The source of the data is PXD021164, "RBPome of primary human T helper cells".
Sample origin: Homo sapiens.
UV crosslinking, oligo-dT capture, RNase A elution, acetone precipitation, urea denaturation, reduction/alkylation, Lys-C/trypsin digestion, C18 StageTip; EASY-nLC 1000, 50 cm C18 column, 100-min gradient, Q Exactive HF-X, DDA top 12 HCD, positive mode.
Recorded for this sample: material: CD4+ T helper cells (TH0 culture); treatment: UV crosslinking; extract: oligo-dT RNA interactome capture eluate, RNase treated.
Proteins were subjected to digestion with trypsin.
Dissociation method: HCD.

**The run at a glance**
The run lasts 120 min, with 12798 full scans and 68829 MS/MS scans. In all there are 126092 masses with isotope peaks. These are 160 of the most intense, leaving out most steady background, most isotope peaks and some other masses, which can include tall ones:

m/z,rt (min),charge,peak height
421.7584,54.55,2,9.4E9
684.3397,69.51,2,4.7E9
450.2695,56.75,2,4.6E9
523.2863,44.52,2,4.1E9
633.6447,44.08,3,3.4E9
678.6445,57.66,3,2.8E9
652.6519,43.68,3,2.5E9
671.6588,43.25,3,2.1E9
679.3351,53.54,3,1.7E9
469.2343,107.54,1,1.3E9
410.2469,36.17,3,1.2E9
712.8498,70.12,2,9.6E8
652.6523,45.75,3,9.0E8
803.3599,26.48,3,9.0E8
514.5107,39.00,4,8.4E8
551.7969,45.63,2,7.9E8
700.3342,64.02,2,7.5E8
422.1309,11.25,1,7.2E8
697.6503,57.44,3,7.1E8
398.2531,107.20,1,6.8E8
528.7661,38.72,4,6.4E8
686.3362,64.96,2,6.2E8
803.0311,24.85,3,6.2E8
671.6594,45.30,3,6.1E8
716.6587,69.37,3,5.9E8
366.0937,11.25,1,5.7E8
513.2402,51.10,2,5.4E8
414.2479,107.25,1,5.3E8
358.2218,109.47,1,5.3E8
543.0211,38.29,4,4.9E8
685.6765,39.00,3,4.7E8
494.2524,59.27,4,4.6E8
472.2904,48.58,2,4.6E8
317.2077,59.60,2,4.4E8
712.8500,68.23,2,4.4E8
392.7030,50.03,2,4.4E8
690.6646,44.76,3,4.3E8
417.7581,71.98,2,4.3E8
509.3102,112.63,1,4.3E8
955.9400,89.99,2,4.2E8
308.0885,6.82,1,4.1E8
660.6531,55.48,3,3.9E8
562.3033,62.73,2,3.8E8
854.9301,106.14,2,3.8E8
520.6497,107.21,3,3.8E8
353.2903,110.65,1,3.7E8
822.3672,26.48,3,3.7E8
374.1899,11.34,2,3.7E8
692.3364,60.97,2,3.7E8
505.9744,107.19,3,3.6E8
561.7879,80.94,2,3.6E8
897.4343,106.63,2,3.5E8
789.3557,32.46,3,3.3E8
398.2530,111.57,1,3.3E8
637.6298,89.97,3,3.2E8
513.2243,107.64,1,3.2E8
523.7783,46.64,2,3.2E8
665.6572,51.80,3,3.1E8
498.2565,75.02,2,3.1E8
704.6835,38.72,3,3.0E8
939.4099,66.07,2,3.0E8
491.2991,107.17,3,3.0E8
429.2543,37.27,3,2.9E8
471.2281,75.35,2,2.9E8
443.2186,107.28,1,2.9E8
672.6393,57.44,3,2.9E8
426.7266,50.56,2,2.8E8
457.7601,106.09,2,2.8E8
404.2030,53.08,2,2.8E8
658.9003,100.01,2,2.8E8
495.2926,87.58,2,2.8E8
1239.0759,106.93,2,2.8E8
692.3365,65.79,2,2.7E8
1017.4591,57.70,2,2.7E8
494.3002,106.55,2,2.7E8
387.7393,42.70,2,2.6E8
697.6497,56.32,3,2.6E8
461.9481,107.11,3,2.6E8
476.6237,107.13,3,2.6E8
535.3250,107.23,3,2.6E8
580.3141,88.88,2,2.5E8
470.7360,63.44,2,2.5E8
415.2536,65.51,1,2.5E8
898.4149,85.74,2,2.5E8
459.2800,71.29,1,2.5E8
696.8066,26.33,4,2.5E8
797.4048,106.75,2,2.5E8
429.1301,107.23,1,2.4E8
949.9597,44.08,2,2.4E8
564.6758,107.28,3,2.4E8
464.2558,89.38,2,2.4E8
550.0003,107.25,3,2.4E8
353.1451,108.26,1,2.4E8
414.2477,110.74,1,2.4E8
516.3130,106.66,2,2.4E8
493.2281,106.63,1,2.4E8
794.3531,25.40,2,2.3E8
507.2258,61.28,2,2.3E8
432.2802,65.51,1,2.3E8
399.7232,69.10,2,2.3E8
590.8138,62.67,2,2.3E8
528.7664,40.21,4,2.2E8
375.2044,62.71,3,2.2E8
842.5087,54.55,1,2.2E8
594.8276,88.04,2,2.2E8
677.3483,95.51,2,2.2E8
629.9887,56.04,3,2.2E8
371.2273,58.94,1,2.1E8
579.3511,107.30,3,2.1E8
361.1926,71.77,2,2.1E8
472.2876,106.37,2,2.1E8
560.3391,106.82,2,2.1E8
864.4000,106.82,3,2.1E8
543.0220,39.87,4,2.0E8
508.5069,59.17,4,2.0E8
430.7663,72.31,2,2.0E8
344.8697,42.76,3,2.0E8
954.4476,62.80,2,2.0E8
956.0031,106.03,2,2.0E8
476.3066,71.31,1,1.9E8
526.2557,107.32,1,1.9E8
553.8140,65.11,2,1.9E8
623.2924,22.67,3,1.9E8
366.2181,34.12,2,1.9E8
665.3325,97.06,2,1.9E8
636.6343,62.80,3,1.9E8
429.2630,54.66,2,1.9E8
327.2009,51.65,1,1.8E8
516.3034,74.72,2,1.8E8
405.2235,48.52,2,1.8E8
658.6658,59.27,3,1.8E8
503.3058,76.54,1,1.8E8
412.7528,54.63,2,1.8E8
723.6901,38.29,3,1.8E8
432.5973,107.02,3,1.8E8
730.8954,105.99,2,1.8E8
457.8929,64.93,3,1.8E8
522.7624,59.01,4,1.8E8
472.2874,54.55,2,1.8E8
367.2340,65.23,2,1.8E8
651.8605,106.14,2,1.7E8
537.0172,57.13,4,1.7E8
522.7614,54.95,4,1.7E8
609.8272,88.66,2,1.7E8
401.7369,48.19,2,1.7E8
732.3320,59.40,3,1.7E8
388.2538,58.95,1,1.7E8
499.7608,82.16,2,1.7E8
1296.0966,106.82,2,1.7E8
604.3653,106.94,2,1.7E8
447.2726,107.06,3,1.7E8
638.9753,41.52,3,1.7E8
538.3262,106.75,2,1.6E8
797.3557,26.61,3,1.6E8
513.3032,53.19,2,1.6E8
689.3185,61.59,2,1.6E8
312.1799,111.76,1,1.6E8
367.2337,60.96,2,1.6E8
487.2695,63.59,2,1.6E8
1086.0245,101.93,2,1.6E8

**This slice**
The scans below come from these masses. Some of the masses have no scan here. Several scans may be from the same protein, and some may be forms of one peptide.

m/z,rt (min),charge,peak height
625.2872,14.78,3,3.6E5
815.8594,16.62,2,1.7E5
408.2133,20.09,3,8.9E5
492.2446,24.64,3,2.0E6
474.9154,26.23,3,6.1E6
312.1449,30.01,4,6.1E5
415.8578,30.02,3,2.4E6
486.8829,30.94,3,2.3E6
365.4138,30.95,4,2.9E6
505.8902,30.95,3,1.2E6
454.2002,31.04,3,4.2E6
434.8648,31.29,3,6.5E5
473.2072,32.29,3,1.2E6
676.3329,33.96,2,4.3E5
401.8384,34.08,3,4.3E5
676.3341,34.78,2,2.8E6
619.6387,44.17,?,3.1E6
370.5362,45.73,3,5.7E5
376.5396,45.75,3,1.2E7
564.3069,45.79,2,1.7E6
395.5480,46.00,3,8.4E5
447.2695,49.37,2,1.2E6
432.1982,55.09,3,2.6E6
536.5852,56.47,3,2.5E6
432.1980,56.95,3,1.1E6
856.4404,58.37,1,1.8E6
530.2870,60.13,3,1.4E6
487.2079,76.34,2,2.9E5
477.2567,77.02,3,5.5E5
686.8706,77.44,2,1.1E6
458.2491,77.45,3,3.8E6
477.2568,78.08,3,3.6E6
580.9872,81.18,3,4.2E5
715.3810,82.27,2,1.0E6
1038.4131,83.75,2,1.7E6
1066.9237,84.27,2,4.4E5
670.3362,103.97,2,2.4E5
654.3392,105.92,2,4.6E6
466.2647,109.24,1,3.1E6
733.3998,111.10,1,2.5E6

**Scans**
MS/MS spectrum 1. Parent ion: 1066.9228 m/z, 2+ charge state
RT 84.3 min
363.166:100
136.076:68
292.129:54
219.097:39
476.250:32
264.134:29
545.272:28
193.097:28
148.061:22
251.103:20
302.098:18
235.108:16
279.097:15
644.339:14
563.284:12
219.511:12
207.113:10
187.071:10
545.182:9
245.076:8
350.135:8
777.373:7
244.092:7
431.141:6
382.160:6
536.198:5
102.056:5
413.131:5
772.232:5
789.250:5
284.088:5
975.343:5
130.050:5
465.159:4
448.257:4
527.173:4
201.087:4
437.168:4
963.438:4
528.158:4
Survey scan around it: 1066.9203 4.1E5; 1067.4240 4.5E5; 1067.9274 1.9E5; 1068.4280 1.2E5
First choice: [Carbamidomethyl]-YAALSVDGEDENEGEDYAE
Estimated probability: 75%
Other possibilities: other [25%]
Fragment annotation: 102.056 -> imm(E), 130.050 -> y1-H2O, 136.076 -> imm(Y), 148.061 -> y1, 187.071 -> internal GE, 193.097 -> a1, 201.087 -> y2-H2O, 207.113 -> internal YA-CO, 219.097 -> y2, 235.108 -> internal YA, 244.092 -> internal EN, 245.076 -> internal ED, 251.103 -> internal DY-CO, 264.134 -> a2, 279.097 -> internal DY, 284.088 -> internal DGE-H2O, 292.129 -> b2, 302.098 -> internal DGE, 350.135 -> internal DYA, 363.166 -> b3, 382.160 -> y3, 431.141 -> internal GEDE, 448.257 -> a4, 465.159 -> internal GEDY, 476.250 -> b4, 545.272 -> b5-H2O, 563.284 -> b5, 644.339 -> b6-H2O, 777.373 -> b7, 963.438 -> b9

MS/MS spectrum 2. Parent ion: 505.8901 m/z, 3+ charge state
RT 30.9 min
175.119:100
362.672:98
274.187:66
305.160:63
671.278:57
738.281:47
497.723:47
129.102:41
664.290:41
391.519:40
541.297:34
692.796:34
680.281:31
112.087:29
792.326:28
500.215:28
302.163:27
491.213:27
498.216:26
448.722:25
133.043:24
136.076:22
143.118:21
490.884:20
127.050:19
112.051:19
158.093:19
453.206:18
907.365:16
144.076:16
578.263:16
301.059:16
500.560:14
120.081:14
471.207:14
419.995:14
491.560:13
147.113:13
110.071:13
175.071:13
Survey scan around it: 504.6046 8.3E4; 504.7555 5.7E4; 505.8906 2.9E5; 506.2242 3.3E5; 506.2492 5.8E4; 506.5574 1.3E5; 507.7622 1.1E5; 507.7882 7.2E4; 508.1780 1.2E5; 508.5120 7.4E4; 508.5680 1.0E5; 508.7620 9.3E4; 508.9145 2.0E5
First choice: [Carbamidomethyl]-GGGDRYEDRYDR
Estimated probability: 25%
Other possibilities: GGGD[Carbamidomethyl]RYEDRYDR [10%]; other [65%]
Fragment annotation for the first candidate: 112.087 -> imm(R-NH3), 136.076 -> imm(Y), 144.076 -> a2, 158.093 -> y1-NH3, 175.119 -> y1, 305.160 -> y4++, 362.672 -> y5++, 453.206 -> y3, 500.215 -> b5, 578.263 -> y8-NH3++, 664.290 -> y10-NH3++, 671.278 -> b11++, 692.796 -> y11-NH3++, 792.326 -> b7, 907.365 -> b8

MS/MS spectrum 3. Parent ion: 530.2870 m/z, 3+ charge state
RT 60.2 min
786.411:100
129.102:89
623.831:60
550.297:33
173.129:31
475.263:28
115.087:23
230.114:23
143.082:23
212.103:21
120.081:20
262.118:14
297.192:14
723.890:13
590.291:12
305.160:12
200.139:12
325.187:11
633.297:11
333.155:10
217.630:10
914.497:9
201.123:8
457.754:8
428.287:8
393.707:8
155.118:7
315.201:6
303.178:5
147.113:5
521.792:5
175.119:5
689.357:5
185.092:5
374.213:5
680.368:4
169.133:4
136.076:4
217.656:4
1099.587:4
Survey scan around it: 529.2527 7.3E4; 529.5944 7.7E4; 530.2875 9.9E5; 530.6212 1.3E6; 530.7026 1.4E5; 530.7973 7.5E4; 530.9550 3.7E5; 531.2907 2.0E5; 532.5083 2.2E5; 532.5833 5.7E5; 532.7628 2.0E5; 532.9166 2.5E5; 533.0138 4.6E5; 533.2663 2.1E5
First choice: no reliable match

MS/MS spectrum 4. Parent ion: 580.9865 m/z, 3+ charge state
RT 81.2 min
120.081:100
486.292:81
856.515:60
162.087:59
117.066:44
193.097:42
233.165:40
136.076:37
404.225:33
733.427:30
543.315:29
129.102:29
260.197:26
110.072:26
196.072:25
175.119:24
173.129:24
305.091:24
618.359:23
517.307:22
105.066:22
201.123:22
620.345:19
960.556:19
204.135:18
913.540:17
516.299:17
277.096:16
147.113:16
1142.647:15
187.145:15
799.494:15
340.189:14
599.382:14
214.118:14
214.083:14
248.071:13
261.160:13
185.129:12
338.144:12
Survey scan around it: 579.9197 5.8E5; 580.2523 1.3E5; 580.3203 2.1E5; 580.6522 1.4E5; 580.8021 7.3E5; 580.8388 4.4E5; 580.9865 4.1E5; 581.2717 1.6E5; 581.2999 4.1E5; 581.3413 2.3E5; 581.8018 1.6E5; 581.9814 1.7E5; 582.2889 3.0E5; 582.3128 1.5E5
First choice: FLAEHPNVTLTISAAR with an M+1 precursor
Estimated probability: 90%
Fragment annotation: 110.072 -> imm(H), 120.081 -> imm(F), 175.119 -> y1, 233.165 -> a2, 261.160 -> b2, 338.144 -> internal AEH, 404.225 -> y4, 517.307 -> y5, 618.359 -> y6, 913.540 -> y9-H2O, 1142.647 -> y11

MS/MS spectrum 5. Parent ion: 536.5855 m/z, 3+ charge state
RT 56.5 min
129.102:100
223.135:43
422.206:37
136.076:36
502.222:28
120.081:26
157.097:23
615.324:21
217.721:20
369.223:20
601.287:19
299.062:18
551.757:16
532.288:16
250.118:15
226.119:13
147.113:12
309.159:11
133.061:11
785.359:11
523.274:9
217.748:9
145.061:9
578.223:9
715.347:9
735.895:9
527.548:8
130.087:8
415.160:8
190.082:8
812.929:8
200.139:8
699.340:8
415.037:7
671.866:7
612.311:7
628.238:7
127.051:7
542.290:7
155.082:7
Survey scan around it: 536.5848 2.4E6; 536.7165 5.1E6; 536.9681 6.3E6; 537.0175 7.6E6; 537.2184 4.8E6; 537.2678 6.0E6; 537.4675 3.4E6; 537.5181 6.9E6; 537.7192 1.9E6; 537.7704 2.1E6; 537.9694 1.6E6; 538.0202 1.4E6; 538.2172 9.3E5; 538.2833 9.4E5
First choice: ARPATDSFDDYPPR
Estimated probability: 90%
Fragment annotation: 120.081 -> imm(F), 136.076 -> imm(Y), 369.223 -> y3, 532.288 -> y4, 612.311 -> b6, 699.340 -> b7

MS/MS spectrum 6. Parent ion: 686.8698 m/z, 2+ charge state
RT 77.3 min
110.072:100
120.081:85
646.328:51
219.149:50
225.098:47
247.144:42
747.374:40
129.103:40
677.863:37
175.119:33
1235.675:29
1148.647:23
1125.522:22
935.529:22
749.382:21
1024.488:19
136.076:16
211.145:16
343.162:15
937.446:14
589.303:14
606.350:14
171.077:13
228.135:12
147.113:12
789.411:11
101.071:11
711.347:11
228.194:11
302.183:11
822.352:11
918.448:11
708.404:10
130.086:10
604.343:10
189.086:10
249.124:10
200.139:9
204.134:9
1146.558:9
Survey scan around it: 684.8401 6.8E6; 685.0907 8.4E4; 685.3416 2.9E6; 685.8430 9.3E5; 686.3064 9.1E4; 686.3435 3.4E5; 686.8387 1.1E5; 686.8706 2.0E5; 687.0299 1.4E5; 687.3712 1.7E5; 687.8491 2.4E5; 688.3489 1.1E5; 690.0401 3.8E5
First choice: HSNVNLTIFTAR
Estimated probability: 90%
Fragment annotation: 110.072 -> imm(H), 120.081 -> imm(F), 175.119 -> y1, 200.139 -> internal NL-CO, 225.098 -> b2, 228.135 -> internal NL, 249.124 -> internal FT, 677.863 -> prec-H2O++, 708.404 -> y6, 935.529 -> y8, 1148.647 -> y10, 1235.675 -> y11

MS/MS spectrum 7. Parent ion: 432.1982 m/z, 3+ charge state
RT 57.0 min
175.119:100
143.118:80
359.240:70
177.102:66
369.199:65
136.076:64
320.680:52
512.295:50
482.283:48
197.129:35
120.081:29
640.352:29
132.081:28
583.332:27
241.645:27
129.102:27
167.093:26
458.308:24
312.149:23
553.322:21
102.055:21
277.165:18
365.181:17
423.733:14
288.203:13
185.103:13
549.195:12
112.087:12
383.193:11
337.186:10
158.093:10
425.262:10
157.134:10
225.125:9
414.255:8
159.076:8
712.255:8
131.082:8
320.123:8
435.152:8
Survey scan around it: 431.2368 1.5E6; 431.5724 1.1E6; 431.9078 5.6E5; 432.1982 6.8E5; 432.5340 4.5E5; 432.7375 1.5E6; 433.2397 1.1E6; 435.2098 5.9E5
First choice: [Carbamidomethyl]-FDDNYASLHR
Estimated probability: 65%
Other possibilities: FD[Carbamidomethyl]DNYASLHR [5%]; other [30%]
Fragment annotation for the first candidate: 112.087 -> imm(R-NH3), 120.081 -> imm(F), 136.076 -> imm(Y), 158.093 -> y1-NH3, 175.119 -> y1, 177.102 -> a1, 320.123 -> b2, 425.262 -> y3, 435.152 -> b3, 512.295 -> y4, 549.195 -> b4, 583.332 -> y5, 712.255 -> b5

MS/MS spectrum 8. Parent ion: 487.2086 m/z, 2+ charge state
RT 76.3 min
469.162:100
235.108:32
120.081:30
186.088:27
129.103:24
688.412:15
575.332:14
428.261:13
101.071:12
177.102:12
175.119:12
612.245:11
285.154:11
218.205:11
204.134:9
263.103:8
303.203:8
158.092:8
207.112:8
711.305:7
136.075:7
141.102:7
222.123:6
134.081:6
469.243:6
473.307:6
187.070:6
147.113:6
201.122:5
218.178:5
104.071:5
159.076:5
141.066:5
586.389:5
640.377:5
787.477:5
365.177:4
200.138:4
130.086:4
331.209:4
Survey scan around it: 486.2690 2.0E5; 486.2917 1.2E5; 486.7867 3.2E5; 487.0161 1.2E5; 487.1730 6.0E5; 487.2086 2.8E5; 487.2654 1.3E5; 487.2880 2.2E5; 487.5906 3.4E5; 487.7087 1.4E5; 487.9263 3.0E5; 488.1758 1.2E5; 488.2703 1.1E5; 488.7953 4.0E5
First choice: DFVSC[Carbamidomethyl]W[Dioxidation]K
Estimated probability: 75%
Other possibilities: other [25%]
Fragment annotation: 120.081 -> imm(F), 129.103 -> y1-H2O, 130.086 -> y1-NH3, 147.113 -> y1, 235.108 -> a2, 263.103 -> b2, 365.177 -> y2, 612.245 -> y4, 711.305 -> y5

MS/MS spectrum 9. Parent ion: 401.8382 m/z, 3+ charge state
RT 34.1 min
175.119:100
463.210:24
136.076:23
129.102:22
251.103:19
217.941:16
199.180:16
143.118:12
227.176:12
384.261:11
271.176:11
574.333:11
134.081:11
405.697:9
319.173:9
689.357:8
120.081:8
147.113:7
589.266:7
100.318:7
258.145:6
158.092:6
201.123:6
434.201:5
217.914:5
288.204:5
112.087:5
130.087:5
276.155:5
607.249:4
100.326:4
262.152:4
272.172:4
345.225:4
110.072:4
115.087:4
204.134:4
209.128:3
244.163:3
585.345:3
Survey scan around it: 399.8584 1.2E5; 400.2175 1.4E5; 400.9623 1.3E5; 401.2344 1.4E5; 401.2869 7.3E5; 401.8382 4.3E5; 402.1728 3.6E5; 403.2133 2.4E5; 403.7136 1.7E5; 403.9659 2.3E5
First choice: DYDRGYD[Carbamidomethyl]SR
Estimated probability: 75%
Other possibilities: other [25%]
Fragment annotation: 112.087 -> imm(R-NH3), 136.076 -> imm(Y), 158.092 -> y1-NH3, 175.119 -> y1, 251.103 -> a2, 262.152 -> y2, 405.697 -> y6++, 434.201 -> y3, 463.210 -> y7++, 607.249 -> b5

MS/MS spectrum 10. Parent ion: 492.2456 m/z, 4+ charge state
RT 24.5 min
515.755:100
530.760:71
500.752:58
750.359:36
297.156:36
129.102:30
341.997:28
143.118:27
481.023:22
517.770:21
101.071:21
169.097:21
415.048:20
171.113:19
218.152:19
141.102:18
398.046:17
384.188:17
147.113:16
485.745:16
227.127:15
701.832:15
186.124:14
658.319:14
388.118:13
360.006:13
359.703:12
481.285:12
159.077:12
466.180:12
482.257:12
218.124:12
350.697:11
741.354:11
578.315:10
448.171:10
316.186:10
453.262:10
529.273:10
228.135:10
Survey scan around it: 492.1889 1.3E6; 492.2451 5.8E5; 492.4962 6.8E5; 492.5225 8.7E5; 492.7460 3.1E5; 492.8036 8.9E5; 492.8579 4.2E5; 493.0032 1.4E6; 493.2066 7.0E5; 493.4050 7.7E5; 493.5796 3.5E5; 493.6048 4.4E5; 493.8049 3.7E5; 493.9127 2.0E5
First choice: VAPAQPSEEGPGRKDE[Carbamidomethyl]NK
Estimated probability: 20%
Other possibilities: VAPAQPSEEGPGRKD[Carbamidomethyl]ENK [15%]; other [65%]
Fragment annotation for the first candidate: 101.071 -> imm(Q), 129.102 -> y1-H2O, 143.118 -> a2, 147.113 -> y1, 171.113 -> b2, 529.273 -> y9++, 658.319 -> y11++, 701.832 -> y12++, 741.354 -> y13-H2O++, 750.359 -> y13++

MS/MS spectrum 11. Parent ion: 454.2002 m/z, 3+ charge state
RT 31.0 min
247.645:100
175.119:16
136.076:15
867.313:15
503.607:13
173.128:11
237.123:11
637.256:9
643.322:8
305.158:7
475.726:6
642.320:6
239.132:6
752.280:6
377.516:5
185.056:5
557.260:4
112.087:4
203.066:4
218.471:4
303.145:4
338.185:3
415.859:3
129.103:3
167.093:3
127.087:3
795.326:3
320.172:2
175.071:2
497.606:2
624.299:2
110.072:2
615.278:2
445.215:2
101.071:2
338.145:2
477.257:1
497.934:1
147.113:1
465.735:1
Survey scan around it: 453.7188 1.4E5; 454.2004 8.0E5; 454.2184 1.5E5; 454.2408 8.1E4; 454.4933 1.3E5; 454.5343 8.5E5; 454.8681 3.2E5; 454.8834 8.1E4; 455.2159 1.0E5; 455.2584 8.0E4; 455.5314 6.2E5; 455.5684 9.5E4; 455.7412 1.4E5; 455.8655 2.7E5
First choice: DDYSRDDYRR
Estimated probability: 90%
Fragment annotation: 112.087 -> imm(R-NH3), 136.076 -> imm(Y), 175.119 -> y1, 203.066 -> a2, 239.132 -> y3-NH3++, 247.645 -> y3++, 305.158 -> y4++, 320.172 -> internal YR, 377.516 -> y8+++, 415.859 -> y9+++, 475.726 -> y7-NH3++, 477.257 -> y3-NH3, 557.260 -> y8-NH3++, 637.256 -> b5, 752.280 -> b6, 867.313 -> b7

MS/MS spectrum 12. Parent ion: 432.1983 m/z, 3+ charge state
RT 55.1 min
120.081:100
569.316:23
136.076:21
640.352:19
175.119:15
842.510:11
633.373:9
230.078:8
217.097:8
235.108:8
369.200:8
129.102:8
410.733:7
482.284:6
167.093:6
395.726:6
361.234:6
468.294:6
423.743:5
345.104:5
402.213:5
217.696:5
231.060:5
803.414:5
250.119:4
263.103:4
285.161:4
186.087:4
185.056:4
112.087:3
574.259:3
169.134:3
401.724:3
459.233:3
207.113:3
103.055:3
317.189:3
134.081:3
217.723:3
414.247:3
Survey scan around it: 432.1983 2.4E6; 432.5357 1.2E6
First choice: FDDNYASLH[Carbamidomethyl]R
Estimated probability: 90%
Fragment annotation: 112.087 -> imm(R-NH3), 120.081 -> imm(F), 136.076 -> imm(Y), 175.119 -> y1, 230.078 -> internal DN, 231.060 -> internal DD, 235.108 -> a2, 263.103 -> b2, 285.161 -> y4++, 345.104 -> internal DDN, 369.200 -> y2, 402.213 -> y6++, 459.233 -> y7++, 482.284 -> y3, 569.316 -> y4, 574.259 -> y9++, 640.352 -> y5, 803.414 -> y6

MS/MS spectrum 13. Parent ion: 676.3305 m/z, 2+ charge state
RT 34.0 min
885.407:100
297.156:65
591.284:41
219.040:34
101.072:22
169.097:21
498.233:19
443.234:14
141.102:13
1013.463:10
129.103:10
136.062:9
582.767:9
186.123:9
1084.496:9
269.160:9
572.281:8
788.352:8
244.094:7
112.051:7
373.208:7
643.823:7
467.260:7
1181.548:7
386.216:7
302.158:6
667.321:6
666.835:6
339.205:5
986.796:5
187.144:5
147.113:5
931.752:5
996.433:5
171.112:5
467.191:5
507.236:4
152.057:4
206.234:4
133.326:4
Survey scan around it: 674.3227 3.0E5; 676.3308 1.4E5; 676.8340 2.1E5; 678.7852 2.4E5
First choice: no reliable match

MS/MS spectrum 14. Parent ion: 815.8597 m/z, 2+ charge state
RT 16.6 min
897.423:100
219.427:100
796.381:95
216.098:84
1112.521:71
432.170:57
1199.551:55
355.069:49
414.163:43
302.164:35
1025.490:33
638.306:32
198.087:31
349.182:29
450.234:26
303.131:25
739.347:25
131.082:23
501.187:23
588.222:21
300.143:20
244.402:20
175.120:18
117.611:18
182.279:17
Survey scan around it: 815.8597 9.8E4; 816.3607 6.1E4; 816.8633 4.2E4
First choice: [Carbamidomethyl]-TGSESSQTGTSTTSSR
Estimated probability: 70%
Other possibilities: other [30%]
Fragment annotation: 131.082 -> a1, 175.120 -> y1, 198.087 -> b2-H2O, 216.098 -> b2, 303.131 -> b3, 349.182 -> y3, 414.163 -> b4-H2O, 432.170 -> b4, 450.234 -> y4, 501.187 -> b5-H2O, 588.222 -> b6-H2O, 638.306 -> y6, 739.347 -> y7, 796.381 -> y8, 897.423 -> y9, 1025.490 -> y10, 1112.521 -> y11, 1199.551 -> y12

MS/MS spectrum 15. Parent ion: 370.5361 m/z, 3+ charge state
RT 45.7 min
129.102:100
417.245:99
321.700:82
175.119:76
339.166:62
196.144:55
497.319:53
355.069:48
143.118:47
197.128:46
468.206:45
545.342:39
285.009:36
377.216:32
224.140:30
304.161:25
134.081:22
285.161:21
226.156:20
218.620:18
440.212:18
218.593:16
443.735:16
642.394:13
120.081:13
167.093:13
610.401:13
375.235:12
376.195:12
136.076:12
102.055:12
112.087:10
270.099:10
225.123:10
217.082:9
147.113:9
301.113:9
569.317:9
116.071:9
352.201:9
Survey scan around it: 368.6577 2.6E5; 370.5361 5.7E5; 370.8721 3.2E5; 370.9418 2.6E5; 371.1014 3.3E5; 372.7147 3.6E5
First choice: QLDE[Dehydrated]PKLER
Estimated probability: 80%
Other possibilities: QLD[Dehydrated]EPKLER [5%]
Fragment annotation for the first candidate: 102.055 -> imm(E), 112.087 -> imm(R-NH3), 175.119 -> y1, 224.140 -> b2-H2O, 225.123 -> b2-NH3, 226.156 -> internal PK, 304.161 -> y2, 321.700 -> y5++, 339.166 -> b3-H2O, 377.216 -> y6++, 417.245 -> y3, 440.212 -> a4, 468.206 -> b4, 545.342 -> y4, 642.394 -> y5

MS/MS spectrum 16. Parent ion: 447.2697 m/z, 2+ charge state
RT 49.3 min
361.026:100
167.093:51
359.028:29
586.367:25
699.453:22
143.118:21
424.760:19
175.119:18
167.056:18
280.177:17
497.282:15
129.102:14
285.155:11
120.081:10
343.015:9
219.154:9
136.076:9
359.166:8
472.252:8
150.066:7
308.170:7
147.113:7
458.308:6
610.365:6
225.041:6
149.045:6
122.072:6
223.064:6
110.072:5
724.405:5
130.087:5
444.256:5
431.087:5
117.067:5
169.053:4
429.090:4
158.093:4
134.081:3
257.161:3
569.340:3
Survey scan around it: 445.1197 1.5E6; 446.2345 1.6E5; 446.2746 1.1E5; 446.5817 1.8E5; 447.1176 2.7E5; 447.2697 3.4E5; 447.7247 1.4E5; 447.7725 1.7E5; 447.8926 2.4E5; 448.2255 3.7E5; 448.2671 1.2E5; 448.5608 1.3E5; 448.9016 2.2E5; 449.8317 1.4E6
First choice: H[Carbamidomethyl]LQLAVR
Estimated probability: 70%
Other possibilities: [Carbamidomethyl]-HLQLAVR [20%]
Fragment annotation for the first candidate: 110.072 -> imm(H), 158.093 -> y1-NH3, 167.093 -> a1, 175.119 -> y1, 257.161 -> y2-NH3, 280.177 -> a2, 308.170 -> b2, 458.308 -> y4, 569.340 -> y5-NH3, 586.367 -> y5, 699.453 -> y6

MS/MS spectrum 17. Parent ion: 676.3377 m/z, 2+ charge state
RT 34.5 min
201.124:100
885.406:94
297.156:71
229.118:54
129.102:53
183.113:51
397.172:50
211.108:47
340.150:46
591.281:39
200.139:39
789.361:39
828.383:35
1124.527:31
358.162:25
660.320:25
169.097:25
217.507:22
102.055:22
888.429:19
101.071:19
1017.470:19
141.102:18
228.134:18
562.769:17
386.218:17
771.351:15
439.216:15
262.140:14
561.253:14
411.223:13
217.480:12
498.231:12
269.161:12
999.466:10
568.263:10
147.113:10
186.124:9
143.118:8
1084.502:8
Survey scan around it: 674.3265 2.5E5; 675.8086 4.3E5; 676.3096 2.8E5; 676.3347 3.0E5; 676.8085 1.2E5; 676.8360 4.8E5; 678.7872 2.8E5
First choice: VAPAQPSE[Carbamidomethyl]EGPGR
Estimated probability: 20%
Other possibilities: [Carbamidomethyl]-VAPAQPSEEGPGR [10%]; VAPAQPSEE[Carbamidomethyl]GPGR [10%]; other [60%]
Fragment annotation for the first candidate: 101.071 -> imm(Q), 102.055 -> imm(E), 143.118 -> a2, 386.218 -> y4, 498.231 -> y5-NH3, 591.281 -> y11++, 885.406 -> y8, 1084.502 -> y10

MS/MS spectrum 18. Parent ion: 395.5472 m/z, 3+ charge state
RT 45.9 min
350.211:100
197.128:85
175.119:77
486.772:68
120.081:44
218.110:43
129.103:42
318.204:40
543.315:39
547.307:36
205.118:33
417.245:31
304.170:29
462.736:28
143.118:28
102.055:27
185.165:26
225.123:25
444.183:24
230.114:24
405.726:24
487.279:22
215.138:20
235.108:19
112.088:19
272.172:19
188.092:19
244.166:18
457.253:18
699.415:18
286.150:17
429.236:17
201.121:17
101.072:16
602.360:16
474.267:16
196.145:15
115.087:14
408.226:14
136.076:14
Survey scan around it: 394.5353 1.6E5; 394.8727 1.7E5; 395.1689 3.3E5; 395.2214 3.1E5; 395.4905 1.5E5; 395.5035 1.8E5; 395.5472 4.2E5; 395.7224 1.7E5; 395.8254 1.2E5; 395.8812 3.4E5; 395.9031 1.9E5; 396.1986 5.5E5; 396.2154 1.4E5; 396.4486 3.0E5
First choice: QLDEPKLE[Carbamidomethyl]R
Estimated probability: 45%
Other possibilities: QLDEPK[Carbamidomethyl]LER [30%]; other [25%]
Fragment annotation for the first candidate: 101.072 -> a1, 102.055 -> imm(E), 112.088 -> imm(R-NH3), 175.119 -> y1, 225.123 -> b2-NH3, 350.211 -> y5++, 405.726 -> y6-H2O++, 474.267 -> y3, 602.360 -> y4, 699.415 -> y5

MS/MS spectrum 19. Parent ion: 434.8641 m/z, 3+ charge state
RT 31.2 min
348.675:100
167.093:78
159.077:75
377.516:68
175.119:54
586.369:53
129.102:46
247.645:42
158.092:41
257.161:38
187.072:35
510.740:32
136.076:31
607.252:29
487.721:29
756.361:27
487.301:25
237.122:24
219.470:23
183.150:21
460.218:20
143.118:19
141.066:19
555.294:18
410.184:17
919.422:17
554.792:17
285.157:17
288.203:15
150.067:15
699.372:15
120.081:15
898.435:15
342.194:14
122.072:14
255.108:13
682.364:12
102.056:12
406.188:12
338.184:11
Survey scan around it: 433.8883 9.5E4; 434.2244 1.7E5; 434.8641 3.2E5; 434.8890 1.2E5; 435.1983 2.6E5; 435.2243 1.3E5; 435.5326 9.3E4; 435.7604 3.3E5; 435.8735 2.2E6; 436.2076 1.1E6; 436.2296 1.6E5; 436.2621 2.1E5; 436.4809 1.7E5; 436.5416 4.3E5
First choice: D[Carbamidomethyl]RYDSDRYR
Estimated probability: 55%
Other possibilities: [Carbamidomethyl]-DRYDSDRYR [5%]; other [40%]
Fragment annotation for the first candidate: 136.076 -> imm(Y), 158.092 -> y1-NH3, 175.119 -> y1, 247.645 -> y3++, 338.184 -> y2, 348.675 -> y5++, 377.516 -> y8+++, 406.188 -> y6++, 487.721 -> y7++, 607.252 -> b4

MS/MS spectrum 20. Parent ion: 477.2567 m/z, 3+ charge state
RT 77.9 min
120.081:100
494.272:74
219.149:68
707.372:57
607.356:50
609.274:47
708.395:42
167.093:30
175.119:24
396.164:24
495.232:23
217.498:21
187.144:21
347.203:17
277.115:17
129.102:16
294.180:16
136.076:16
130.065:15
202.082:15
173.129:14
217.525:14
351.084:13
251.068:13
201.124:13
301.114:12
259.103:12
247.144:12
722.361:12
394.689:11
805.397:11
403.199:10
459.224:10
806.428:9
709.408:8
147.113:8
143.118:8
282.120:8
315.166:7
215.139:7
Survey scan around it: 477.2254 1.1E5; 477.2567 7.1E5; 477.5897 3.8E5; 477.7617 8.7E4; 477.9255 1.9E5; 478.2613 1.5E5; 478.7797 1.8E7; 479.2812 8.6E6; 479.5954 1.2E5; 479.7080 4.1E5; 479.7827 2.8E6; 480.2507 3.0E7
Relative to scan 6, this peptide measures about 57.02 Da heavier. Shared peaks include scan 6's y1 and y6. Shifted by that mass: that scan's b2 to 282.120.
First choice: H[Carbamidomethyl]SNVNLTIFTAR
Estimated probability: 65%
Other possibilities: [Carbamidomethyl]-HSNVNLTIFTAR [5%]; other [30%]
Fragment annotation for the first candidate: 120.081 -> imm(F), 167.093 -> a1, 175.119 -> y1, 187.144 -> internal LT-CO, 202.082 -> internal SN, 215.139 -> internal LT, 282.120 -> b2, 347.203 -> y3, 396.164 -> b3, 403.199 -> b7-H2O++, 494.272 -> y4, 495.232 -> b4, 607.356 -> y5, 609.274 -> b5, 708.395 -> y6, 722.361 -> b6, 805.397 -> b7-H2O

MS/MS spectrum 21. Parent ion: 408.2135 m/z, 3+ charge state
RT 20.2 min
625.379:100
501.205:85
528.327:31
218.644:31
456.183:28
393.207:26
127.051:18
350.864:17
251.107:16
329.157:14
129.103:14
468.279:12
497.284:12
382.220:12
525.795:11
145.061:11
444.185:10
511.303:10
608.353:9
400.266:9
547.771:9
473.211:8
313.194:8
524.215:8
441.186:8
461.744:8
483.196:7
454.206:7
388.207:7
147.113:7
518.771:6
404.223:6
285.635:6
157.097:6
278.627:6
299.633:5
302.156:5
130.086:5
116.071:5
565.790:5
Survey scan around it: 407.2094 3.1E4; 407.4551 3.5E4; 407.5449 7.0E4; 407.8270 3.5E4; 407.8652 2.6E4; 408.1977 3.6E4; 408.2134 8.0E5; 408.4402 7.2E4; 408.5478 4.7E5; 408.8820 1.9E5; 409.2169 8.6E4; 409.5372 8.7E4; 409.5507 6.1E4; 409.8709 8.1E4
First choice: [Carbamidomethyl]-DDRGPPQRPK
Estimated probability: 80%
Other possibilities: D[Carbamidomethyl]DRGPPQRPK [5%]
Fragment annotation for the first candidate: 129.103 -> y1-H2O, 130.086 -> y1-NH3, 145.061 -> a1, 147.113 -> y1, 251.107 -> b4++, 299.633 -> b5++, 313.194 -> y5++, 329.157 -> internal DRG, 350.864 -> y9+++, 382.220 -> internal PQR, 400.266 -> y3, 444.185 -> b3, 468.279 -> y8++, 473.211 -> a4, 483.196 -> b4-H2O, 501.205 -> b4, 511.303 -> y4-NH3, 525.795 -> y9++, 528.327 -> y4, 608.353 -> y5-NH3, 625.379 -> y5

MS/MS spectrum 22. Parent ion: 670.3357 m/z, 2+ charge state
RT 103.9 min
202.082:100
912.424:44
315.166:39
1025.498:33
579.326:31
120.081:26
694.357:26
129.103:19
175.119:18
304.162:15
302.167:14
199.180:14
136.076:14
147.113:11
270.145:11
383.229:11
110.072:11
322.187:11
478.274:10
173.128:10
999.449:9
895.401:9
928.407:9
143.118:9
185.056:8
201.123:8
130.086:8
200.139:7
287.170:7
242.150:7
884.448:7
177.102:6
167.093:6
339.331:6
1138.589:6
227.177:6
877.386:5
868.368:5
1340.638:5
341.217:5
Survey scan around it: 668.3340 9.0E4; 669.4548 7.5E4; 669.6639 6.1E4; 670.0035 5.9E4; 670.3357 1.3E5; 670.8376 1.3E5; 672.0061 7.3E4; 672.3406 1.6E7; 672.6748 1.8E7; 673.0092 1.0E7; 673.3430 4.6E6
First choice: SNLLW[Dioxidation]DTGVFR
Estimated probability: 90%
Fragment annotation: 120.081 -> imm(F), 175.119 -> y1, 185.056 -> b2-NH3, 199.180 -> internal LL-CO, 202.082 -> b2, 227.177 -> internal LL, 287.170 -> a3, 315.166 -> b3, 322.187 -> y2, 341.217 -> internal NLL, 478.274 -> y4, 579.326 -> y5, 694.357 -> y6, 895.401 -> y7-NH3, 912.424 -> y7, 1025.498 -> y8, 1138.589 -> y9

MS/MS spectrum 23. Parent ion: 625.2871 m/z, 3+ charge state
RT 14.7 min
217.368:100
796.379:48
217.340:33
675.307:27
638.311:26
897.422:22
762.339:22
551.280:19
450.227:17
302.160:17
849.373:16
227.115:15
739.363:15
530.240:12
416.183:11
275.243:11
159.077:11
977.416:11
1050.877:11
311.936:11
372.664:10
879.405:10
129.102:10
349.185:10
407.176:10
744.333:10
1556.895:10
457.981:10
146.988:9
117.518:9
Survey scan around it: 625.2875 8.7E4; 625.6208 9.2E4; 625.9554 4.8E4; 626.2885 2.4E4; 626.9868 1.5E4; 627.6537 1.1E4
First choice: [Carbamidomethyl]-SRTGSESSQTGTSTTSSR
Estimated probability: 65%
Other possibilities: SRTGSE[Carbamidomethyl]SSQTGTSTTSSR [10%]; other [25%]
Fragment annotation for the first candidate: 159.077 -> internal TG, 349.185 -> y3, 372.664 -> b7-H2O++, 416.183 -> b8-H2O++, 450.227 -> y4, 551.280 -> y5, 638.311 -> y6, 675.307 -> b6, 739.363 -> y7, 744.333 -> b7-H2O, 762.339 -> b7, 796.379 -> y8, 849.373 -> b8, 879.405 -> y9-H2O, 897.422 -> y9, 977.416 -> b9

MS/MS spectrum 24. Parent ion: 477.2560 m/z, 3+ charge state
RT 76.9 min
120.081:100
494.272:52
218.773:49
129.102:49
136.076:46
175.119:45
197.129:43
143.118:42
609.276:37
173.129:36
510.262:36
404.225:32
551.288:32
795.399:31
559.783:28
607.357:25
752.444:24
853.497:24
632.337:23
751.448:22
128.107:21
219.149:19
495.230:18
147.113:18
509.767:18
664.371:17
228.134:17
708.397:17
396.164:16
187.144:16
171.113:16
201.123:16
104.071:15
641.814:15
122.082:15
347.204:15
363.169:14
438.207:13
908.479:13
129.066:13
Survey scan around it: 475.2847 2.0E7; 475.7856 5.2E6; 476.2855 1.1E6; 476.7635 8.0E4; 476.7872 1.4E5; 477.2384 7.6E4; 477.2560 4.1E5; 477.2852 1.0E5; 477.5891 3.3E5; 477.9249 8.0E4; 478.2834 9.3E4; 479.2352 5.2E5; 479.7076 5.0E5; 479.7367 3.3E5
First choice: H[Carbamidomethyl]SNVNLTIFTAR
Estimated probability: 45%
Other possibilities: [Carbamidomethyl]-HSNVNLTIFTAR [30%]; other [25%]
Fragment annotation for the first candidate: 120.081 -> imm(F), 175.119 -> y1, 347.204 -> y3, 396.164 -> b3, 494.272 -> y4, 495.230 -> b4, 607.357 -> y5, 609.276 -> b5, 708.397 -> y6

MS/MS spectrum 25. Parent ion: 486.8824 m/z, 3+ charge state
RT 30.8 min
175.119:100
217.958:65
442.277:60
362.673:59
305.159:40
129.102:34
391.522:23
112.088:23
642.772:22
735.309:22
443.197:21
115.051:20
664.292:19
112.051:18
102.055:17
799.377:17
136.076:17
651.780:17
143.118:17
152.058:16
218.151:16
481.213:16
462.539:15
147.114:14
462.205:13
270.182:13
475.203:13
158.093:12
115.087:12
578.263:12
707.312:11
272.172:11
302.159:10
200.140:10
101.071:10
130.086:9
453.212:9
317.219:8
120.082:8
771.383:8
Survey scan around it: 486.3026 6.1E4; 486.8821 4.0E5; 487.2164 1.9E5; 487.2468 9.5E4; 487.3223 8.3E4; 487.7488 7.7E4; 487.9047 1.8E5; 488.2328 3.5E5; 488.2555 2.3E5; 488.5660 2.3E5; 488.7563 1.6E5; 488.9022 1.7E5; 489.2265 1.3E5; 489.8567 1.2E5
First choice: GGGDRYEDRYDR
Estimated probability: 99%
Fragment annotation: 102.055 -> imm(E), 112.088 -> imm(R-NH3), 115.051 -> b2, 136.076 -> imm(Y), 158.093 -> y1-NH3, 175.119 -> y1, 305.159 -> y4++, 362.673 -> y5++, 443.197 -> b5, 453.212 -> y3, 481.213 -> prec-NH3+++, 578.263 -> y8-NH3++, 642.772 -> b11++, 664.292 -> y10-NH3++, 707.312 -> y5-NH3, 735.309 -> b7

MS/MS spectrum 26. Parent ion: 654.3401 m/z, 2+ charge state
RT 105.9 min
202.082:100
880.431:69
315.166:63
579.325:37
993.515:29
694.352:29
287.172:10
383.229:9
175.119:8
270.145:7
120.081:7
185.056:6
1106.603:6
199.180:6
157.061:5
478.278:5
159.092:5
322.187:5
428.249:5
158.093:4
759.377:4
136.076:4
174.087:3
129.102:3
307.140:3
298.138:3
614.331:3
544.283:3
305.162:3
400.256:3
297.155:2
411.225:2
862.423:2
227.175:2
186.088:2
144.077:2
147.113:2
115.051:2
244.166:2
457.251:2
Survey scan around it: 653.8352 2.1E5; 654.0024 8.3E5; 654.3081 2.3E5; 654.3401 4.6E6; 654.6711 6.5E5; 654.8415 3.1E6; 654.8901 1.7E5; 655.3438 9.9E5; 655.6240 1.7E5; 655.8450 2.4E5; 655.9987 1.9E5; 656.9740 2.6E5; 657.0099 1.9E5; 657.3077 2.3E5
Compared with scan 22, this peptide measures about 31.99 Da lighter. Recurring here: that scan's b2, b3, y1, y2, y4, y5 and y6. Moved by the same mass: scan 22's y7 to 880.431, y8 to 993.515, y9 to 1106.603.
First choice: SNLLWDTGVFR
Estimated probability: 99%
Fragment annotation: 120.081 -> imm(F), 158.093 -> y1-NH3, 159.092 -> imm(W), 174.087 -> a2, 175.119 -> y1, 185.056 -> b2-NH3, 199.180 -> internal LL-CO, 202.082 -> b2, 227.175 -> internal LL, 287.172 -> a3, 297.155 -> b3-H2O, 298.138 -> b3-NH3, 305.162 -> y2-NH3, 315.166 -> b3, 322.187 -> y2, 400.256 -> a4, 411.225 -> b4-NH3, 428.249 -> b4, 478.278 -> y4, 579.325 -> y5, 614.331 -> b5, 694.352 -> y6, 862.423 -> y7-H2O, 880.431 -> y7, 993.515 -> y8, 1106.603 -> y9

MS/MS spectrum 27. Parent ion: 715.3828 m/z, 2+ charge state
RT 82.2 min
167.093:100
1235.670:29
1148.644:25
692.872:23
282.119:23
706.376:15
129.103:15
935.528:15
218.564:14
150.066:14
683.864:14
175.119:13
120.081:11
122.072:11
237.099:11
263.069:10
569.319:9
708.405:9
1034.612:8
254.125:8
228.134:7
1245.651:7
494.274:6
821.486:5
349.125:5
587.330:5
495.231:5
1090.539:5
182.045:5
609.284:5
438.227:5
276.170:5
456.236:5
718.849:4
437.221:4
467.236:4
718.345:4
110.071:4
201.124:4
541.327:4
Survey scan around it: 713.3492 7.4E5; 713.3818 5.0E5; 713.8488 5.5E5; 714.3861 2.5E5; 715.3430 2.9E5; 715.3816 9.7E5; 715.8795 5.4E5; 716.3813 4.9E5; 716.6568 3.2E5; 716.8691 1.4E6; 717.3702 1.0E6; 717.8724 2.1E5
Relative to scan 6, the neutral mass is about 57.03 Da heavier. Shared peaks include scan 6's y1, y6, y8, y10 and y11. Moved by the same mass: that scan's b2 to 282.119.
First choice: H[Carbamidomethyl]SNVNLTIFTAR
Estimated probability: 70%
Other possibilities: [Carbamidomethyl]-HSNVNLTIFTAR [20%]
Fragment annotation for the first candidate: 110.071 -> imm(H), 120.081 -> imm(F), 167.093 -> a1, 175.119 -> y1, 228.134 -> internal NL, 254.125 -> a2, 282.119 -> b2, 467.236 -> a4, 494.274 -> y4, 495.231 -> b4, 609.284 -> b5, 706.376 -> prec-H2O++, 708.405 -> y6, 821.486 -> y7, 935.528 -> y8, 1034.612 -> y9, 1148.644 -> y10, 1235.670 -> y11

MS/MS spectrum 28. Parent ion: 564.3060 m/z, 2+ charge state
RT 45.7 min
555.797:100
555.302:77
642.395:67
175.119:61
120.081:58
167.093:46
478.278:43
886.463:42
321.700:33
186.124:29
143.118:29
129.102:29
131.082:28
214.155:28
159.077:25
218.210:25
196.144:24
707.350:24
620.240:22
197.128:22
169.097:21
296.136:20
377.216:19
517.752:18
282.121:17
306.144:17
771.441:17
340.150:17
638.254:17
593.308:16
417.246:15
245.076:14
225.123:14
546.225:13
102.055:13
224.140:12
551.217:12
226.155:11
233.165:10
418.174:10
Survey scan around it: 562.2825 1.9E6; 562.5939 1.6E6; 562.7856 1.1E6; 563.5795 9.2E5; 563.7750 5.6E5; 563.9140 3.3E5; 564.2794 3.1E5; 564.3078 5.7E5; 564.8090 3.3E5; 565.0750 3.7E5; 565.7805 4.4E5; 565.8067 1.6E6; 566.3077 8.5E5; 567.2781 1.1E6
First choice: QLDEPKLER
Estimated probability: 99%
Fragment annotation: 102.055 -> imm(E), 175.119 -> y1, 214.155 -> a2, 224.140 -> b2-H2O, 225.123 -> b2-NH3, 226.155 -> internal PK, 245.076 -> internal DE, 321.700 -> y5++, 340.150 -> b3-NH3, 377.216 -> y6-H2O++, 417.246 -> y3, 555.302 -> prec-H2O++, 555.797 -> prec-NH3++, 642.395 -> y5, 771.441 -> y6, 886.463 -> y7

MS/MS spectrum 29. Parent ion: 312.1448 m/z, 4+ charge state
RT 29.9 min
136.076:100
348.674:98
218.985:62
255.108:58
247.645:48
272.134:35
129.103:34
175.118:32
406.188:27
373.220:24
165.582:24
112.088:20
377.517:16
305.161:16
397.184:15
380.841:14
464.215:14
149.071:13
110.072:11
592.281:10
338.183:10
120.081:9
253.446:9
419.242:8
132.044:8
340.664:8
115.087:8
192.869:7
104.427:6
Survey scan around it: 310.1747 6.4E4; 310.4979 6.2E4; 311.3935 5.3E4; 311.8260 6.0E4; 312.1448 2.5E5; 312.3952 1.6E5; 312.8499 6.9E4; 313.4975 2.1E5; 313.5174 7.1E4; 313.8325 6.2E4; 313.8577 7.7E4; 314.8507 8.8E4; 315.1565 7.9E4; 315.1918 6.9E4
First choice: DRYDSDRYR
Estimated probability: 99%
Fragment annotation: 112.088 -> imm(R-NH3), 136.076 -> imm(Y), 175.118 -> y1, 247.645 -> y3++, 255.108 -> b2-NH3, 272.134 -> b2, 305.161 -> y4++, 338.183 -> y2, 348.674 -> y5++, 377.517 -> y8+++, 397.184 -> y6-H2O++, 406.188 -> y6++, 592.281 -> y4-NH3

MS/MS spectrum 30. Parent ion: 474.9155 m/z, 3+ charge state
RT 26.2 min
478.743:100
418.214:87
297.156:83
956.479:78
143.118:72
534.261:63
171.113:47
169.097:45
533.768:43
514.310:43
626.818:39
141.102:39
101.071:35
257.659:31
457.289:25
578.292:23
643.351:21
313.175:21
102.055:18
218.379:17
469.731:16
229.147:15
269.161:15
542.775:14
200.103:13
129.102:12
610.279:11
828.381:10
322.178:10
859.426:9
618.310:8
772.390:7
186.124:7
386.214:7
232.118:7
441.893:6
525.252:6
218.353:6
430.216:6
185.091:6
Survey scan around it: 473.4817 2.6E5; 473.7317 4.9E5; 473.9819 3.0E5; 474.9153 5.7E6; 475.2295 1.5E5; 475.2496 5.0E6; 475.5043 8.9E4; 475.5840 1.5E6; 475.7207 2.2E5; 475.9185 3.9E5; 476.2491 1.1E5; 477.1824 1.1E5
First choice: VAPAQPSEEGPGRK
Estimated probability: 99%
Fragment annotation: 101.071 -> imm(Q), 102.055 -> imm(E), 129.102 -> y1-H2O, 141.102 -> internal AP-CO, 143.118 -> a2, 169.097 -> internal AP, 171.113 -> b2, 185.091 -> internal PS, 200.103 -> internal AQ, 229.147 -> y4++, 257.659 -> y5++, 297.156 -> internal PAQ, 313.175 -> y6-H2O++, 322.178 -> y6++, 418.214 -> y12+++, 430.216 -> y8++, 441.893 -> y13+++, 457.289 -> y4, 478.743 -> y9++, 514.310 -> y5, 533.768 -> y10-H2O++, 534.261 -> y10-NH3++, 542.775 -> y10++, 578.292 -> y11++, 610.279 -> internal PAQPSE, 618.310 -> y12-NH3++, 626.818 -> y12++, 643.351 -> y6, 772.390 -> y7, 859.426 -> y8, 956.479 -> y9

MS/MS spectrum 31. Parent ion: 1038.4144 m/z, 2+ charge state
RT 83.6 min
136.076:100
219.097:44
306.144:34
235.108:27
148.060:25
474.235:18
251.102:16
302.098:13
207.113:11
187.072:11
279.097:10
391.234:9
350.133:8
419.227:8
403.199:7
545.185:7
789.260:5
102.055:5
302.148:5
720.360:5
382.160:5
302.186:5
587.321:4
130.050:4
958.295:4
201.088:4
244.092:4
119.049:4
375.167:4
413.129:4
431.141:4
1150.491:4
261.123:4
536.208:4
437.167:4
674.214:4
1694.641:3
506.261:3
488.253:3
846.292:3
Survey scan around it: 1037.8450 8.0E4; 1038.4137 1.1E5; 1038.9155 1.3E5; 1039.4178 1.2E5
First choice: YAALSVDGEDENEGEDYAE
Estimated probability: 99%
Fragment annotation: 102.055 -> imm(E), 130.050 -> y1-H2O, 136.076 -> imm(Y), 148.060 -> y1, 187.072 -> internal GE, 201.088 -> y2-H2O, 207.113 -> a2, 219.097 -> y2, 235.108 -> b2, 244.092 -> internal EN, 251.102 -> internal DY-CO, 279.097 -> internal DY, 302.098 -> internal DGE, 306.144 -> b3, 350.133 -> internal DYA, 382.160 -> y3, 391.234 -> a4, 419.227 -> b4, 431.141 -> internal GEDE, 488.253 -> b5-H2O, 506.261 -> b5, 587.321 -> b6-H2O, 720.360 -> b7, 1150.491 -> b11

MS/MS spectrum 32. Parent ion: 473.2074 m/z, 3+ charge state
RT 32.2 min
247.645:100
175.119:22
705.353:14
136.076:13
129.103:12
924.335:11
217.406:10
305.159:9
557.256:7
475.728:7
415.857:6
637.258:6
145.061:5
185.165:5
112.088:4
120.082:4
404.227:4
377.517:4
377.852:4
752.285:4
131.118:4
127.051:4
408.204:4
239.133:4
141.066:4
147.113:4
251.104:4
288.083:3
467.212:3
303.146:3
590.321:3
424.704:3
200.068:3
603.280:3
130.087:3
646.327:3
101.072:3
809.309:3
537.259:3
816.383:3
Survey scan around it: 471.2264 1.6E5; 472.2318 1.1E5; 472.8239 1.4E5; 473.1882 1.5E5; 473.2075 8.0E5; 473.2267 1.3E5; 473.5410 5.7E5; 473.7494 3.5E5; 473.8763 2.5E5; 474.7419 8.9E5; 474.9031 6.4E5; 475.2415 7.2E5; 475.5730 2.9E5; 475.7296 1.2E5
First choice: DD[Carbamidomethyl]YSRDDYRR
Estimated probability: 15%
Other possibilities: [Carbamidomethyl]-DDYSRDDYRR [10%]; D[Carbamidomethyl]DYSRDDYRR [10%]; other [65%]
Fragment annotation for the first candidate: 112.088 -> imm(R-NH3), 136.076 -> imm(Y), 175.119 -> y1, 239.133 -> y3-NH3++, 247.645 -> y3++, 251.104 -> internal YS, 288.083 -> b2, 305.159 -> y4++, 377.517 -> y8+++, 377.852 -> y8+++ isotope, 475.728 -> y7-NH3++, 557.256 -> y8-NH3++, 809.309 -> b6, 924.335 -> b7

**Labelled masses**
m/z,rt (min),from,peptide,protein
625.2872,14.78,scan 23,[Carbamidomethyl]-SRTGSESSQTGTSTTSSR (uncertain),"EIF4B, if the peptide is right"
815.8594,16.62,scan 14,[Carbamidomethyl]-TGSESSQTGTSTTSSR (uncertain),"EIF4B, if the peptide is right"
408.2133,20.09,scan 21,[Carbamidomethyl]-DDRGPPQRPK (site uncertain),EIF4B
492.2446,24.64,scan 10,VAPAQPSEEGPGRKDE[Carbamidomethyl]NK (only a guess),"EIF4B, if the peptide is right"
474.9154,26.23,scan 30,VAPAQPSEEGPGRK,EIF4B
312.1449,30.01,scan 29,DRYDSDRYR,EIF4B
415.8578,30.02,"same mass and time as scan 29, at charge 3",DRYDSDRYR,EIF4B
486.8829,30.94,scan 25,GGGDRYEDRYDR,EIF4B
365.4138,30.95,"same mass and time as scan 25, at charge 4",GGGDRYEDRYDR,EIF4B
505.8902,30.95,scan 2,[Carbamidomethyl]-GGGDRYEDRYDR (only a guess),"EIF4B, if the peptide is right"
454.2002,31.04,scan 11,DDYSRDDYRR,EIF4B
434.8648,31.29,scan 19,D[Carbamidomethyl]RYDSDRYR (uncertain),"EIF4B, if the peptide is right"
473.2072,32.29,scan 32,DD[Carbamidomethyl]YSRDDYRR (only a guess),"EIF4B, if the peptide is right"
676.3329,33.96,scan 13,unknown,-
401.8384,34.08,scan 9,DYDRGYD[Carbamidomethyl]SR (uncertain),"EIF4B, if the peptide is right"
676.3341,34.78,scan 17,VAPAQPSE[Carbamidomethyl]EGPGR (only a guess),"EIF4B, if the peptide is right"
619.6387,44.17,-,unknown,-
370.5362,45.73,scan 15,QLDE[Dehydrated]PKLER (site uncertain),EIF4B
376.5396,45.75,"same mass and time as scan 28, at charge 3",QLDEPKLER,EIF4B
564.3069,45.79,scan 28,QLDEPKLER,EIF4B
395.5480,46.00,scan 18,QLDEPKLE[Carbamidomethyl]R (only a guess),"EIF4B, if the peptide is right"
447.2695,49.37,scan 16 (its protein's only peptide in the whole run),H[Carbamidomethyl]LQLAVR (site uncertain),H2AC21 (rests on one peptide)
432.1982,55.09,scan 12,FDDNYASLH[Carbamidomethyl]R,APOBEC3D
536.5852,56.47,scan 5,ARPATDSFDDYPPR,EIF4B
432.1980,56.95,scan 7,[Carbamidomethyl]-FDDNYASLHR (uncertain),"APOBEC3D, if the peptide is right"
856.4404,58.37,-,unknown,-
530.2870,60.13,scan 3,unknown,-
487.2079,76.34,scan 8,DFVSC[Carbamidomethyl]W[Dioxidation]K (uncertain),"APOBEC3D, if the peptide is right"
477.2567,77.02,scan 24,H[Carbamidomethyl]SNVNLTIFTAR (only a guess),"APOBEC3D (or a close relative), if the peptide is right"
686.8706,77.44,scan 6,HSNVNLTIFTAR,APOBEC3D (or a close relative)
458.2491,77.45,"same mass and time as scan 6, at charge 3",HSNVNLTIFTAR,APOBEC3D (or a close relative)
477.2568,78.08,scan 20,H[Carbamidomethyl]SNVNLTIFTAR (uncertain),"APOBEC3D (or a close relative), if the peptide is right"
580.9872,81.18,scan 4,FLAEHPNVTLTISAAR with an M+1 precursor,APOBEC3D (or a close relative)
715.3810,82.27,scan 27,H[Carbamidomethyl]SNVNLTIFTAR (site uncertain),APOBEC3D (or a close relative)
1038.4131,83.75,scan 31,YAALSVDGEDENEGEDYAE,EIF4B
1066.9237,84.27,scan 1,[Carbamidomethyl]-YAALSVDGEDENEGEDYAE (uncertain),"EIF4B, if the peptide is right"
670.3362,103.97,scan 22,SNLLW[Dioxidation]DTGVFR,APOBEC3D (or a close relative)
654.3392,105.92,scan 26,SNLLWDTGVFR,APOBEC3D (or a close relative)
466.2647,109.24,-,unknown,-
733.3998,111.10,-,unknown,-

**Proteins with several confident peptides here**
- Scans 4, 6, 12, 22, 26 and 27: 4 peptides of DNA dC->dU-editing enzyme APOBEC-3D (APOBEC3D, Q96AK3). These scans cover residues 46-56, 119-134, 186-195 and 307-318 of its 386 residues. 3 of the peptides could also come from a close relative. Scans 7, 8, 20 and 24 may belong here too.
- Scans 5, 11, 15, 21, 25, 28, 29, 30 and 31: 8 peptides of Eukaryotic translation initiation factor 4B (EIF4B, P23588). These scans cover residues 201-214, 226-234, 293-304, 314-333, 390-398, 512-525 and 593-611 of its 611 residues. Scans 1, 2, 9, 10, 14, 17, 18, 19, 23 and 32 may belong here too.